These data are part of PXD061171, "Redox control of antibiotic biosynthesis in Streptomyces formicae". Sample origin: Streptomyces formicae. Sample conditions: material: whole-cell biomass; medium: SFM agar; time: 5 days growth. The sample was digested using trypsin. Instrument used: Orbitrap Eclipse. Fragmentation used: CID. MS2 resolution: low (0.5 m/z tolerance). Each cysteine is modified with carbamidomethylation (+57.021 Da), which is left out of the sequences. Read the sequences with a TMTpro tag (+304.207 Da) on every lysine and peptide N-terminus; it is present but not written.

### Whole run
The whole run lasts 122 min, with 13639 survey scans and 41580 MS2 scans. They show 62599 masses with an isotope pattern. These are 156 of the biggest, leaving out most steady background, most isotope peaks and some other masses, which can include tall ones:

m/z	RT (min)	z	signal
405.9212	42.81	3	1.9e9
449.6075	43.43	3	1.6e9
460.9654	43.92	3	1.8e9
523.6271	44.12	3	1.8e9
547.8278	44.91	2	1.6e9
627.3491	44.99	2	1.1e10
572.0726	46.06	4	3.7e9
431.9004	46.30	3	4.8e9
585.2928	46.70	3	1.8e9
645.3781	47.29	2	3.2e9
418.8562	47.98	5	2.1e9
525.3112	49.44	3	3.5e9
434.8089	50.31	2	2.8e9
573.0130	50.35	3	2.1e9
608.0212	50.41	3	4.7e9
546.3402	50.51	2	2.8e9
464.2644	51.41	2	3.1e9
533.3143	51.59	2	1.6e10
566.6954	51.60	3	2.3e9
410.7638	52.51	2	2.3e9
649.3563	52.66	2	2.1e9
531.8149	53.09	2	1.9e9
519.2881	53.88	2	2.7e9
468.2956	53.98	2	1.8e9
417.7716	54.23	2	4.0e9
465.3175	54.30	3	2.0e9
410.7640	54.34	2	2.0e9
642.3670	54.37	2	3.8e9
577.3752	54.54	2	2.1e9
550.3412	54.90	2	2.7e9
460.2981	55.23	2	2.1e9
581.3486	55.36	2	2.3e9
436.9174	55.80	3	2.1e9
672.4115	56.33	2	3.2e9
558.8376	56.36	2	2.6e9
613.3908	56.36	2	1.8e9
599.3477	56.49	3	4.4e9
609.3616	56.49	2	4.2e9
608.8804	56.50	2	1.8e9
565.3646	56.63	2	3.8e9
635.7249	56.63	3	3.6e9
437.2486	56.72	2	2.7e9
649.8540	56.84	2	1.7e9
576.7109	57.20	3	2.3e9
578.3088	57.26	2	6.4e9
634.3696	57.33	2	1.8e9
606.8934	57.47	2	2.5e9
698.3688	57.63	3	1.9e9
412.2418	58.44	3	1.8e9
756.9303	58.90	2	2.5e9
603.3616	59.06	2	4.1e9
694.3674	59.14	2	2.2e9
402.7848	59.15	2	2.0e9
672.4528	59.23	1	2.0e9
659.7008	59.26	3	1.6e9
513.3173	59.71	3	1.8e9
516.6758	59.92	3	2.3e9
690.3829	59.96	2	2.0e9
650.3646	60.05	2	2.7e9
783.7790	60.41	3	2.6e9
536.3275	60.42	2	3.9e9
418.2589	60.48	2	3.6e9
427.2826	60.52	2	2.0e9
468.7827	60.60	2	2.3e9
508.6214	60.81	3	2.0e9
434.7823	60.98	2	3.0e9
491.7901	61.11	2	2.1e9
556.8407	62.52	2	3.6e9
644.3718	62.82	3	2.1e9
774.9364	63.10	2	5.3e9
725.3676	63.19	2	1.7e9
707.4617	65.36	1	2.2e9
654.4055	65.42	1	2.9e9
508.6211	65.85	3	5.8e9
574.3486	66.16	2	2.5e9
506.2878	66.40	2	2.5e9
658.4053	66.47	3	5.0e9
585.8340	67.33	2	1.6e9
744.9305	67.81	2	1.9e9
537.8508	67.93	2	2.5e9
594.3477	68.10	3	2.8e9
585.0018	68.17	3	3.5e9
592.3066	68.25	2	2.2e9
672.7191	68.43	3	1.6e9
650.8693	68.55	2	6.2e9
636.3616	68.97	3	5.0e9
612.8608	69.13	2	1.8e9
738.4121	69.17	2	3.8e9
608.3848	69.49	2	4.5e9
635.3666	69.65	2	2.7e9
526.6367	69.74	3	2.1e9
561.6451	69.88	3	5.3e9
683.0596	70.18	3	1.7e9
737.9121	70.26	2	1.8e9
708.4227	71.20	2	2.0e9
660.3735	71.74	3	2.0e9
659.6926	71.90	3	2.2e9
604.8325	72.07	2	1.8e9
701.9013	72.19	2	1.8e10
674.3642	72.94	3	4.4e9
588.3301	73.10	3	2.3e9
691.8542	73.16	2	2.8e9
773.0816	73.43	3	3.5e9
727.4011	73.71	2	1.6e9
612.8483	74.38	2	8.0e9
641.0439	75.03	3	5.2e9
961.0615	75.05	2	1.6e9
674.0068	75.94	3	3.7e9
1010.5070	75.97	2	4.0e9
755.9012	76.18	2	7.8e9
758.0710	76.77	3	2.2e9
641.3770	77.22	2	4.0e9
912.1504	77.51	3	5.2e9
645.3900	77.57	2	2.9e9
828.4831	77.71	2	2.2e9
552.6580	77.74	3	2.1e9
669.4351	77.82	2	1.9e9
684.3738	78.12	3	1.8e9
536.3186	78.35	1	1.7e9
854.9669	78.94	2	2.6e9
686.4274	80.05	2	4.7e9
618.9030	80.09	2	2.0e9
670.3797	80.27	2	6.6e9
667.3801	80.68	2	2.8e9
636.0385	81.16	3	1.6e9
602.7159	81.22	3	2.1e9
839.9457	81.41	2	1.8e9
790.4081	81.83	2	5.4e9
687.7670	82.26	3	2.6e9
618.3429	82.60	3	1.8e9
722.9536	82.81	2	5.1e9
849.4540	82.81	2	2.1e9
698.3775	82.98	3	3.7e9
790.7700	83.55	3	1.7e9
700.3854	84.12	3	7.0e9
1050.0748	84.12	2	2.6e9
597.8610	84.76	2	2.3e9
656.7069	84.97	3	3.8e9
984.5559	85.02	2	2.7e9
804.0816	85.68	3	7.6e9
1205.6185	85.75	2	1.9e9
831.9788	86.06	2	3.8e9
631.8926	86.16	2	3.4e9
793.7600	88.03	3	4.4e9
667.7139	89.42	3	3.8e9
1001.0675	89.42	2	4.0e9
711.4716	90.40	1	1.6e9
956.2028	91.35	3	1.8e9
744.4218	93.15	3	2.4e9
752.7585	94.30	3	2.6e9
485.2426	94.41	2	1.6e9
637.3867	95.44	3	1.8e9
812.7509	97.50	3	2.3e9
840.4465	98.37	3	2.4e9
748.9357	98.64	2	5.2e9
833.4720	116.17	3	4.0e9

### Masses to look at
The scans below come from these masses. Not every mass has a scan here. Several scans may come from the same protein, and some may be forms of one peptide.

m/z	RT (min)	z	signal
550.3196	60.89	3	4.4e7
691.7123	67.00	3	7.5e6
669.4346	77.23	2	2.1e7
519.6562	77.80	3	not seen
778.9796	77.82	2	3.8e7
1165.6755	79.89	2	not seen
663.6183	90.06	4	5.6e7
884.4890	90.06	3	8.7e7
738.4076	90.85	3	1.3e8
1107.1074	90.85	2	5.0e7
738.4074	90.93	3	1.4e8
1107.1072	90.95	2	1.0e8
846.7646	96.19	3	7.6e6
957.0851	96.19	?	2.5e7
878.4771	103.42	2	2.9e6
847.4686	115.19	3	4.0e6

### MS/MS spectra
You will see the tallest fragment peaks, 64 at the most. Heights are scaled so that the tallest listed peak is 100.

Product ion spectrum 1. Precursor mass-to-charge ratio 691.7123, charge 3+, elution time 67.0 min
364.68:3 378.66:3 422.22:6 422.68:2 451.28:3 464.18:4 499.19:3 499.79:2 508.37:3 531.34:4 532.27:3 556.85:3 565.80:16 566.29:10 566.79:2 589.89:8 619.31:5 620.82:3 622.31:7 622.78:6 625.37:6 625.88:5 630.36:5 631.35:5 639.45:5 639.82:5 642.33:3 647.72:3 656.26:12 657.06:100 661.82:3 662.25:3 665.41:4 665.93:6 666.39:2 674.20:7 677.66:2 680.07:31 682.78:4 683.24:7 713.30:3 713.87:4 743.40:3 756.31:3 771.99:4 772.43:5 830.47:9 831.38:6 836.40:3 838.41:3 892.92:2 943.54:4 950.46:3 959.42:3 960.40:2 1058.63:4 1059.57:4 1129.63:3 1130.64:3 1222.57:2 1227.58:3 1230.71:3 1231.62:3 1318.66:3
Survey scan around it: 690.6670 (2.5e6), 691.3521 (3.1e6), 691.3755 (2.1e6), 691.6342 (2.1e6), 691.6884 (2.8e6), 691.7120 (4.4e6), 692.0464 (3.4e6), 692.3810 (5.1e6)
Assignments:
  531.34 y(4)
  630.36 y(5) +V
  743.40 y(6) +L
  830.47 y(7) +S
  943.54 y(8) +L
  1058.63 y(9) +D
  1129.63 y(10) +A
  1230.71 y(11) +T
  619.31 b(3) +VQS
  566.29 b(8)^2+
  622.31 b(9)^2+ +L
  665.93 b(10)^2+ +S
  657.06 b(10)-H2O^2+
  831.38 y(7) isotope
Best candidate: VQSHSTADLSLVQLDR [99%]

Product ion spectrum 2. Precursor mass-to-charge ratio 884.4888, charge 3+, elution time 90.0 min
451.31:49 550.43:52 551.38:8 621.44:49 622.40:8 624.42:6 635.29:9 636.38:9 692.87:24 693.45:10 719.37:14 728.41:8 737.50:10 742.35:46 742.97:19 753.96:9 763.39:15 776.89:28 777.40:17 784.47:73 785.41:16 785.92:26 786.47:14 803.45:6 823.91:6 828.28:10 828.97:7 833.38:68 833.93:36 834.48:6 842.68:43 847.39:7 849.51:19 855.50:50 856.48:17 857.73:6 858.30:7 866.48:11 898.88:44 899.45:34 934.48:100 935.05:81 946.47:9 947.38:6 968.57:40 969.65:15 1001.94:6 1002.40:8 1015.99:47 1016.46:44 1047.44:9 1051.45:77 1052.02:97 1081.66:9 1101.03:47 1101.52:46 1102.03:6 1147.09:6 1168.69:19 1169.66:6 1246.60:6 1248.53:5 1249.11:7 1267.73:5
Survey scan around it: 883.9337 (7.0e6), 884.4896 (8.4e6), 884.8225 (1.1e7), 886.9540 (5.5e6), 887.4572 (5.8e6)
Assignments:
  451.31 y(1) +K
  550.43 y(2) +V
  621.44 y(3) +A
  784.47 y(4) +Y
  855.50 y(5) +A
  968.57 y(6) +L
  1081.66 y(7) +I
  1168.69 y(8) +S
  1267.73 y(9) +V
  719.37 b(4)
  847.39 b(5) +Q
  946.47 b(6) +V
  635.29 b(9)^2+ +GHE
  692.87 b(10)^2+ +D
  742.35 b(11)^2+ +V
  785.92 b(12)^2+ +S
  842.68 b(13)^2+ +I
  898.88 b(14)^2+ +L
  934.48 b(15)^2+ +A
  1015.99 b(16)^2+ +Y
  1052.02 b(17)^2+ +A
  1101.03 b(18)^2+ +V
  776.89 b(12)-H2O^2+
  833.38 b(13)-H2O^2+
  551.38 y(2) isotope
  622.40 y(3) isotope
  785.41 y(4) isotope
  856.48 y(5) isotope
  947.38 b(6) isotope
  969.65 y(6) isotope
  1169.66 y(8) isotope
Best candidate: DALDQVGHEDVSILAYAVK [99%]

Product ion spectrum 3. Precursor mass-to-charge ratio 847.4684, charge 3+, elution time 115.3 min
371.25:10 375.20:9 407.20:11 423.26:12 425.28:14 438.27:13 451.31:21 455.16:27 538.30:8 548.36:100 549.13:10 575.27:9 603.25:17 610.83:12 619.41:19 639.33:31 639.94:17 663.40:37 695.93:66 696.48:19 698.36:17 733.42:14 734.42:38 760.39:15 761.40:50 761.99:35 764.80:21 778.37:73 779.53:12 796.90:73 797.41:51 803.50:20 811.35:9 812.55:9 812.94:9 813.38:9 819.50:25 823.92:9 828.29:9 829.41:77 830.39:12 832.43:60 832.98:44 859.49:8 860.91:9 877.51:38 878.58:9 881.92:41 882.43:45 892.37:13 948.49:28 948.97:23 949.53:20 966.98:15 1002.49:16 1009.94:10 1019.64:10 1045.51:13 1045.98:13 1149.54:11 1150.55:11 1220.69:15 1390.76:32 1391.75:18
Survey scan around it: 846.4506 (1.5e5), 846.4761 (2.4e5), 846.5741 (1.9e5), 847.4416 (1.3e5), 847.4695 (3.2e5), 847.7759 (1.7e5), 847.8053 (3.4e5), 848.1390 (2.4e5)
Assignments:
  451.31 y(1) +K
  548.36 y(2) +P
  663.40 y(3) +D
  778.37 y(4) +D
  877.51 y(5) +V
  948.49 y(6) +A
  1019.64 y(7) +A
  1150.55 y(8) +M
  696.48 y(11)^2+ +AGI
  1149.54 b(8)
  1220.69 b(9) +A
  610.83 b(9)^2+
  639.33 b(10)^2+ +G
  1390.76 b(11) +I
  695.93 b(11)^2+
  761.40 b(12)^2+ +M
  796.90 b(13)^2+ +A
  832.43 b(14)^2+ +A
  882.43 b(15)^2+ +V
  1045.51 b(18)^2+ +DDP
  760.39 y(4)-H2O
  859.49 y(5)-H2O
  1002.49 y(7)-NH3
  779.53 y(4) isotope
  878.58 y(5) isotope
Best candidate: LLDAFGDLAGIMAAVDDPK [99%]

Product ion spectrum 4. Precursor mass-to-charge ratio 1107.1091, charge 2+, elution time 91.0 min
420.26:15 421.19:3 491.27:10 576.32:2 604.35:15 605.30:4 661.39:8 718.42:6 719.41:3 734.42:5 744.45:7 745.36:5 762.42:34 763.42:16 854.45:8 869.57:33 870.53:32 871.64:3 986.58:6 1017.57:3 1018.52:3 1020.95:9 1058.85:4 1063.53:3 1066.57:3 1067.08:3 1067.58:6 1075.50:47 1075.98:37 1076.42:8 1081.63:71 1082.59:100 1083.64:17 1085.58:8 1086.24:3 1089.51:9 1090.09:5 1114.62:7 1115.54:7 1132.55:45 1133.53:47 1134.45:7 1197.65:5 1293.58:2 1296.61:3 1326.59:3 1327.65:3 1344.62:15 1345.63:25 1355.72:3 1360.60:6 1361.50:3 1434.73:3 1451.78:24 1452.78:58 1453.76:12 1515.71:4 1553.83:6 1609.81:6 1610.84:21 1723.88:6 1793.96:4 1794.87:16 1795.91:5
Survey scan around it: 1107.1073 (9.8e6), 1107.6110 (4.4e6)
Assignments:
  869.57 y(8)
  1081.63 y(10) +PD
  1451.78 y(14)
  1793.96 y(18)
  420.26 b(1) +D
  491.27 b(2) +A
  604.35 b(3) +L
  661.39 b(4) +G
  762.42 b(5) +T
  1017.57 b(8) +PGT
  1132.55 b(9) +D
  1344.62 b(11) +PD
  1063.53 y(10)-H2O
  1434.73 y(14)-NH3
  744.45 b(5)-H2O
  1114.62 b(9)-H2O
  1115.54 b(9)-NH3
  1326.59 b(11)-H2O
  1327.65 b(11)-NH3
  1610.84 b(14)-NH3
  576.32 a(3)
  734.42 a(5)
  421.19 b(1) isotope
  605.30 b(3) isotope
  763.42 b(5) isotope
Best candidate: DALGTPGTDPDGILQVALR [90%]

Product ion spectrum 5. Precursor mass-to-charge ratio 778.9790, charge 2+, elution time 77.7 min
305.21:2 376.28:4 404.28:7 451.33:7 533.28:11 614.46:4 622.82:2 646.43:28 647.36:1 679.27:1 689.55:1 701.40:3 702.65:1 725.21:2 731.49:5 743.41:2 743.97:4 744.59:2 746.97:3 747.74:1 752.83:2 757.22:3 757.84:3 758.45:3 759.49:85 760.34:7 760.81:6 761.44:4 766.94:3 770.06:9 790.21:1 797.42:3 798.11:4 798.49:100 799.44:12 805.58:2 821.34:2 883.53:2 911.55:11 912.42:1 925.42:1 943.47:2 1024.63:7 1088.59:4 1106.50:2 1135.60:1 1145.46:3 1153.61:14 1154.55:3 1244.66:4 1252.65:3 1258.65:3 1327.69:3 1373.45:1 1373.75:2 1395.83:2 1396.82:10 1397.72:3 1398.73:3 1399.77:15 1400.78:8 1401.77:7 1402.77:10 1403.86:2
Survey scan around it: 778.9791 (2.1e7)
Assignments:
  451.33 y(1) +K
  614.46 y(2) +Y
  701.40 y(3) +S
  798.49 y(4) +P
  911.55 y(5) +I
  1024.63 y(6) +L
  1153.61 y(7) +E
  404.28 b(1) +V
  533.28 b(2) +E
  646.43 b(3) +L
  759.49 b(4) +I
  943.47 b(6) +PS
  1106.50 b(7) +Y
  1088.59 b(7)-H2O
  376.28 a(1)
  731.49 a(4)
  770.06 precursor-H2O^2+
  647.36 b(3) isotope
  760.34 b(4) isotope
  799.44 y(4) isotope
  912.42 y(5) isotope
  1154.55 y(7) isotope
Best candidate: VELIPSYK [99%]

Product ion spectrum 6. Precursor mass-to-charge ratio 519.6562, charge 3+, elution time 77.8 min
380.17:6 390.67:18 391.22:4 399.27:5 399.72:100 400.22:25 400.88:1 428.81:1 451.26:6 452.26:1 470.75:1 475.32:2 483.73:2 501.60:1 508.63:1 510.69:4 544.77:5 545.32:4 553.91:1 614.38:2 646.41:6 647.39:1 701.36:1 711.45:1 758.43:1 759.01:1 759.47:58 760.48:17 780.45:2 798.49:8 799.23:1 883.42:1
Same neutral mass as scan 5, in a different charge state and at about the same time. The peaks in common include that scan's b(3), b(4), y(1) and y(4).
Assignments:
  451.26 y(1) +K
  798.49 y(4) +PSY
  399.72 y(4)^2+
  646.41 b(3) +VEL
  759.47 b(4) +I
  380.17 b(4)^2+
  390.67 y(4)-H2O^2+
  544.77 b(7)-H2O^2+
  452.26 y(1) isotope
  647.39 b(3) isotope
  760.48 b(4) isotope
Best candidate: VELIPSYK [99%]

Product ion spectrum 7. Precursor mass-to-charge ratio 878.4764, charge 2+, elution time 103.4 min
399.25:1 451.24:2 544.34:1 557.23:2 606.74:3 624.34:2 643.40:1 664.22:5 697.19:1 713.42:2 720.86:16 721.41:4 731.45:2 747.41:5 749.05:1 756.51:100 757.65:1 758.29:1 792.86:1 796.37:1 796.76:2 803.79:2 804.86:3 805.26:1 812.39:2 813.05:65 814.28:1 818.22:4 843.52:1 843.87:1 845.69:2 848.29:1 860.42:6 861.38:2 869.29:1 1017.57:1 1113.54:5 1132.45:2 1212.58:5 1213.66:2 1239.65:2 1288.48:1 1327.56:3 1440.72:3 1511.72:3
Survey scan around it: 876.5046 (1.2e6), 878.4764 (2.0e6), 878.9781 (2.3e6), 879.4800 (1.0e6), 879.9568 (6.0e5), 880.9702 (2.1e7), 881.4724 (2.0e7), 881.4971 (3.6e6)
Assignments:
  544.34 y(5)
  643.40 y(6) +V
  1132.45 y(11)
  1113.54 b(8)
  1212.58 b(9) +V
  1327.56 b(10) +D
  1440.72 b(11) +L
  720.86 b(11)^2+
  1511.72 b(12) +A
  721.41 b(4)-H2O
Best candidate: YGVDGPGYVDLALL [90%]

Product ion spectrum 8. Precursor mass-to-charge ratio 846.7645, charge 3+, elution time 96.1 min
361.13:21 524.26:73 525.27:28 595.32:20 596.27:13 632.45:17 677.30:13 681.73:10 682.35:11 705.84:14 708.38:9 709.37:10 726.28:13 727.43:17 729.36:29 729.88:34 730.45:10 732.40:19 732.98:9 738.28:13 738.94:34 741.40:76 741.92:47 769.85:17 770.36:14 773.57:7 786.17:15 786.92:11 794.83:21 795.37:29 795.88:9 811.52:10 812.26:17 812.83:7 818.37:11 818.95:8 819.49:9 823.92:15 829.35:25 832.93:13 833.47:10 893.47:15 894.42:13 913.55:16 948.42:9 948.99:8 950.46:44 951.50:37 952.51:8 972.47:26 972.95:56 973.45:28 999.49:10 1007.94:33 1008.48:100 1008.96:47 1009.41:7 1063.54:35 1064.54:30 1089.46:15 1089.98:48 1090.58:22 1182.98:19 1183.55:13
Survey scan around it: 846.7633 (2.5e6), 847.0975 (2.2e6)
Assignments:
  361.13 y(2) +WR
  524.26 y(3) +Y
  595.32 y(4) +A
  708.38 y(5) +L
  893.47 y(7) +GQ
  950.46 y(8) +G
  833.47 b(6)
  948.42 b(7) +D
  681.73 b(11)^2+
  794.83 b(13)^2+ +LL
  972.95 b(17)^2+
  1008.48 b(18)^2+ +A
  1089.98 b(19)^2+ +Y
  632.45 y(11)^2+ or b(3)
  729.36 b(12)-H2O^2+ or y(13)-H2O^2+
  738.28 y(13)^2+ or b(12)^2+
  1063.54 y(9) or b(8)
  525.27 y(3) isotope
Best candidate: DVLGSGDDPDSLLGGQLAYWR [99%]

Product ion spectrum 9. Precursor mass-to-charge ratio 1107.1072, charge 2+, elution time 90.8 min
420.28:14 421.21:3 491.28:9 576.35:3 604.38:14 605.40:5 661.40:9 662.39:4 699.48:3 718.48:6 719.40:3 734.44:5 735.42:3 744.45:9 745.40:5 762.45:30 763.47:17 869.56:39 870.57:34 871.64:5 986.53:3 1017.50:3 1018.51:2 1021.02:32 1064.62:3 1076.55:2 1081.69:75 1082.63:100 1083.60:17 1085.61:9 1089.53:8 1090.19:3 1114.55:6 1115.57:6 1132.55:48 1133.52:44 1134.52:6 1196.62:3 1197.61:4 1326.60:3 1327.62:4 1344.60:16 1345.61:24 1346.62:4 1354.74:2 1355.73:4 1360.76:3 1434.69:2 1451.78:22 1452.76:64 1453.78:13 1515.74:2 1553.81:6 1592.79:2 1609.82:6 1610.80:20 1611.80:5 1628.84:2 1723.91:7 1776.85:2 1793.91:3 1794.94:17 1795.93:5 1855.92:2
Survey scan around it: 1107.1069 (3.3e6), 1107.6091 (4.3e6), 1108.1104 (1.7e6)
The same precursor as scan 4 and at about the same time. Recurring here: scan 4's b(5), b(8), b(9), b(11), y(8), y(10), y(14) and y(18).
Assignments:
  699.48 y(6)
  869.56 y(8) +GI
  1081.69 y(10) +PD
  1196.62 y(11) +D
  1354.74 y(13) +GT
  1451.78 y(14) +P
  1793.91 y(18)
  420.28 b(1) +D
  491.28 b(2) +A
  604.38 b(3) +L
  661.40 b(4) +G
  762.45 b(5) +T
  1017.50 b(8) +PGT
  1132.55 b(9) +D
  1344.60 b(11) +PD
  1064.62 y(10)-NH3
  1434.69 y(14)-NH3
  1592.79 y(16)-NH3
  744.45 b(5)-H2O
  1114.55 b(9)-H2O
  1115.57 b(9)-NH3
  1326.60 b(11)-H2O
  1327.62 b(11)-NH3
  1610.80 b(14)-NH3
  576.35 a(3)
  734.44 a(5)
  421.21 b(1) isotope
  605.40 b(3) isotope
  662.39 b(4) isotope
  763.47 b(5) isotope
  1611.80 b(14)-NH3 isotope
Best candidate: DALGTPGTDPDGILQVALR [99%]

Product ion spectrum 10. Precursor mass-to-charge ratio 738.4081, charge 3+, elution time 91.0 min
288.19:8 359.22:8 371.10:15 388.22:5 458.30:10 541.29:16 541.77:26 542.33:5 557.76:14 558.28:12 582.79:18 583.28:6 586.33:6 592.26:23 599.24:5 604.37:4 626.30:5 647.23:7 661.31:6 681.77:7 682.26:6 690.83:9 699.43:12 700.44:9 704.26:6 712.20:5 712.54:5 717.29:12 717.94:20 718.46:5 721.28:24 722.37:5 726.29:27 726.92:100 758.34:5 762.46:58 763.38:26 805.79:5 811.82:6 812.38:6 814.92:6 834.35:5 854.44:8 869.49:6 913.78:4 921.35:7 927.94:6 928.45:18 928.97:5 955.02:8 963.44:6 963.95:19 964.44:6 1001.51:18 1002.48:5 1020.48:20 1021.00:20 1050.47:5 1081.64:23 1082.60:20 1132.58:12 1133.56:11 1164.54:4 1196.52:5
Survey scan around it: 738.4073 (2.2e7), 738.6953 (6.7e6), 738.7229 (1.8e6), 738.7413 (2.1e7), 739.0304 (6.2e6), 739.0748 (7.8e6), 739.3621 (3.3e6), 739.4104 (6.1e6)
Same neutral mass as scan 4, in a different charge state and at about the same time. Recurring here: that scan's b(3), b(4), b(5), b(9) and y(10).
Assignments:
  288.19 y(2) +LR
  359.22 y(3) +A
  458.30 y(4) +V
  699.43 y(6) +LQ
  1081.64 y(10)
  541.77 y(10)^2+
  1196.52 y(11) +D
  726.29 y(14)^2+ +PGT
  604.37 b(3) +DAL
  661.31 b(4) +G
  762.46 b(5) +T
  1132.58 b(9)
  928.45 b(16)^2+
  963.95 b(17)^2+ +A
  1020.48 b(18)^2+ +L
  557.76 b(9)-H2O^2+
  763.38 b(5) isotope
  1082.60 y(10) isotope
  1133.56 b(9) isotope
Best candidate: DALGTPGTDPDGILQVALR [99%]

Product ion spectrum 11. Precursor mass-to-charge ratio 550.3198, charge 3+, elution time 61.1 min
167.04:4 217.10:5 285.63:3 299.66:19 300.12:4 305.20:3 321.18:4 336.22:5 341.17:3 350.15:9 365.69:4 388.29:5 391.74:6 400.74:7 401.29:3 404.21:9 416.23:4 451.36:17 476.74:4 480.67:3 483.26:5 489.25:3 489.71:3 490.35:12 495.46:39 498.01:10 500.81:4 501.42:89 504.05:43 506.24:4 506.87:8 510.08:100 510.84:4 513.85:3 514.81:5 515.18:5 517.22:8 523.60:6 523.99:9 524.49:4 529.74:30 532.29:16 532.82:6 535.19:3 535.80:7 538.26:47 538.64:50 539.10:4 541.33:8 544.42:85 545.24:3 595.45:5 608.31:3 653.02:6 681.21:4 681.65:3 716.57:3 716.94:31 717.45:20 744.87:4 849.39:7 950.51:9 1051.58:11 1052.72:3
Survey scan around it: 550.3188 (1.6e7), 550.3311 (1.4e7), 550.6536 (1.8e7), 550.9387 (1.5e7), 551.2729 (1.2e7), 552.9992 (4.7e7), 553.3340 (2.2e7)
Assignments: -
Best candidate: not identified

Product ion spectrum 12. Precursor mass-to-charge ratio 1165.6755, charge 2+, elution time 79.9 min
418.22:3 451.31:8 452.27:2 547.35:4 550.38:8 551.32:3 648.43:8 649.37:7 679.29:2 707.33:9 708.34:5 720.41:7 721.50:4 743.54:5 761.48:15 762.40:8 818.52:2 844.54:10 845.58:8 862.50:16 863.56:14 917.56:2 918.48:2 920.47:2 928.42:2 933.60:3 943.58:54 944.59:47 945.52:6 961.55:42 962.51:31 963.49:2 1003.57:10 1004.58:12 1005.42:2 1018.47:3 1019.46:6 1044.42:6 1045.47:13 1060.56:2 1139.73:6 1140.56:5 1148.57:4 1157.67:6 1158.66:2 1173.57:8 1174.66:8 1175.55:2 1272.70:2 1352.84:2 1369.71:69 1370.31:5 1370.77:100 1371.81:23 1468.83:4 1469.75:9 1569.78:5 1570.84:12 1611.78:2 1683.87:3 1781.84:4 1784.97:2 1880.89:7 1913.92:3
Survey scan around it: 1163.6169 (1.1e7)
Assignments:
  451.31 y(1) +K
  550.38 y(2) +V
  720.41 y(4) +AV
  1003.57 y(7) +PGE
  1060.56 y(8) +G
  1157.67 y(9) +P
  1272.70 y(10) +D
  1369.71 y(11) +P
  1468.83 y(12) +V
  1569.78 y(13) +T
  418.22 b(1) +I
  547.35 b(2) +E
  648.43 b(3) +T
  761.48 b(4) +I
  862.50 b(5) +T
  961.55 b(6) +V
  1173.57 b(8) +PD
  1139.73 y(9)-H2O
  1352.84 y(11)-NH3
  743.54 b(4)-H2O
  844.54 b(5)-H2O
  943.58 b(6)-H2O
  933.60 a(6)
  452.27 y(1) isotope
  551.32 y(2) isotope
  721.50 y(4) isotope
  762.40 b(4) isotope
  962.51 b(6) isotope
  1158.66 y(9) isotope
Best candidate: IETITVPDPGPGEAVVK [99%]

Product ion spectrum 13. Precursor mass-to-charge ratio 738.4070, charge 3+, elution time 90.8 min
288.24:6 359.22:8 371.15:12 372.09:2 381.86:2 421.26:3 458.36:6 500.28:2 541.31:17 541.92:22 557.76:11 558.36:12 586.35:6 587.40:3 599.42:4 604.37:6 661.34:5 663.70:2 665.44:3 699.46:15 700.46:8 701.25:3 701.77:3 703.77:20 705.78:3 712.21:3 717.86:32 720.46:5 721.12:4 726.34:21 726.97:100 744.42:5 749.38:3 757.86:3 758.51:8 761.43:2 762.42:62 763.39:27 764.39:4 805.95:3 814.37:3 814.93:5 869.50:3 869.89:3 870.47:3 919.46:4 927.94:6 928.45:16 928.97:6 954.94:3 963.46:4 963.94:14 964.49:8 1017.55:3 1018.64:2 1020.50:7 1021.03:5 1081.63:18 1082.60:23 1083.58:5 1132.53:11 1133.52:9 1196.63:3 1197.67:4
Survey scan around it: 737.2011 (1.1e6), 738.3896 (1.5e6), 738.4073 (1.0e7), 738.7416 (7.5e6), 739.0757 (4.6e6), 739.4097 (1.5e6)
Same neutral mass as scan 9, at another charge and at about the same time. Recurring here: that scan's b(3), b(4), b(5), b(8), b(9), y(6), y(10) and y(11).
Assignments:
  288.24 y(2) +LR
  359.22 y(3) +A
  458.36 y(4) +V
  699.46 y(6) +LQ
  1081.63 y(10)
  541.31 y(10)^2+
  1196.63 y(11) +D
  726.34 y(14)^2+ +PGT
  604.37 b(3) +DAL
  661.34 b(4) +G
  762.42 b(5) +T
  1017.55 b(8) +PGT
  1132.53 b(9) +D
  757.86 b(13)^2+
  928.45 b(16)^2+ +LQV
  963.94 b(17)^2+ +A
  744.42 b(5)-H2O
  557.76 b(9)-H2O^2+
  717.86 y(14)-H2O^2+ or y(14)-NH3^2+
  700.46 y(6) isotope
  763.39 b(5) isotope
  1133.52 b(9) isotope
Best candidate: DALGTPGTDPDGILQVALR [99%]

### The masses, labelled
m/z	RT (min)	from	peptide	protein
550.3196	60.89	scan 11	unlabelled	-
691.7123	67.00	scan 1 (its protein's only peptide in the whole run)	VQSHSTADLSLVQLDR	Hydrolase (A0A291Q1T0) (rests on one peptide)
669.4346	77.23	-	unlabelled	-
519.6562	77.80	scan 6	VELIPSYK	5'-3' exonuclease (A0A291Q3U6)
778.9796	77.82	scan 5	VELIPSYK	5'-3' exonuclease (A0A291Q3U6)
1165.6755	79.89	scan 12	IETITVPDPGPGEAVVK	Formaldehyde dehydrogenase MscR, NAD/mycothiol-dependent / S-nitrosomycothiol reductase MscR (A0A291QMM6)
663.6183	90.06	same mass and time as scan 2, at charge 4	DALDQVGHEDVSILAYAVK	Delta-aminolevulinic acid dehydratase (A0A291QCY3)
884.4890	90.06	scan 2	DALDQVGHEDVSILAYAVK	Delta-aminolevulinic acid dehydratase (A0A291QCY3)
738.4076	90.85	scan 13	DALGTPGTDPDGILQVALR	Delta-aminolevulinic acid dehydratase (A0A291QCY3)
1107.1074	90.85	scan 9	DALGTPGTDPDGILQVALR	Delta-aminolevulinic acid dehydratase (A0A291QCY3)
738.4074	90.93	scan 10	DALGTPGTDPDGILQVALR	Delta-aminolevulinic acid dehydratase (A0A291QCY3)
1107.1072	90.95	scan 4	DALGTPGTDPDGILQVALR	Delta-aminolevulinic acid dehydratase (A0A291QCY3)
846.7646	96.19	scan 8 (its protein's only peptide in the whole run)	DVLGSGDDPDSLLGGQLAYWR	Siderophore biosynthesis non-ribosomal peptide synthetase modules, Bacillibactin synthetase component F (A0A291Q2F5) (rests on one peptide)
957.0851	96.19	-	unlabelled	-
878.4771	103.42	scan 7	YGVDGPGYVDLALL	5'-3' exonuclease (A0A291Q3U6)
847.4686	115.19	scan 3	LLDAFGDLAGIMAAVDDPK	5'-3' exonuclease (A0A291Q3U6)

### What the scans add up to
- Scans 2, 4, 9, 10 and 13: 2 peptides of Delta-aminolevulinic acid dehydratase (KY5_4543, A0A291QCY3). These scans cover residues 92-110 and 185-203 of its 329 residues.
- Scans 3, 5, 6 and 7: 3 peptides of 5'-3' exonuclease (KY5_1422, A0A291Q3U6). These scans cover residues 64-71, 176-189 and 211-229 of its 301 residues.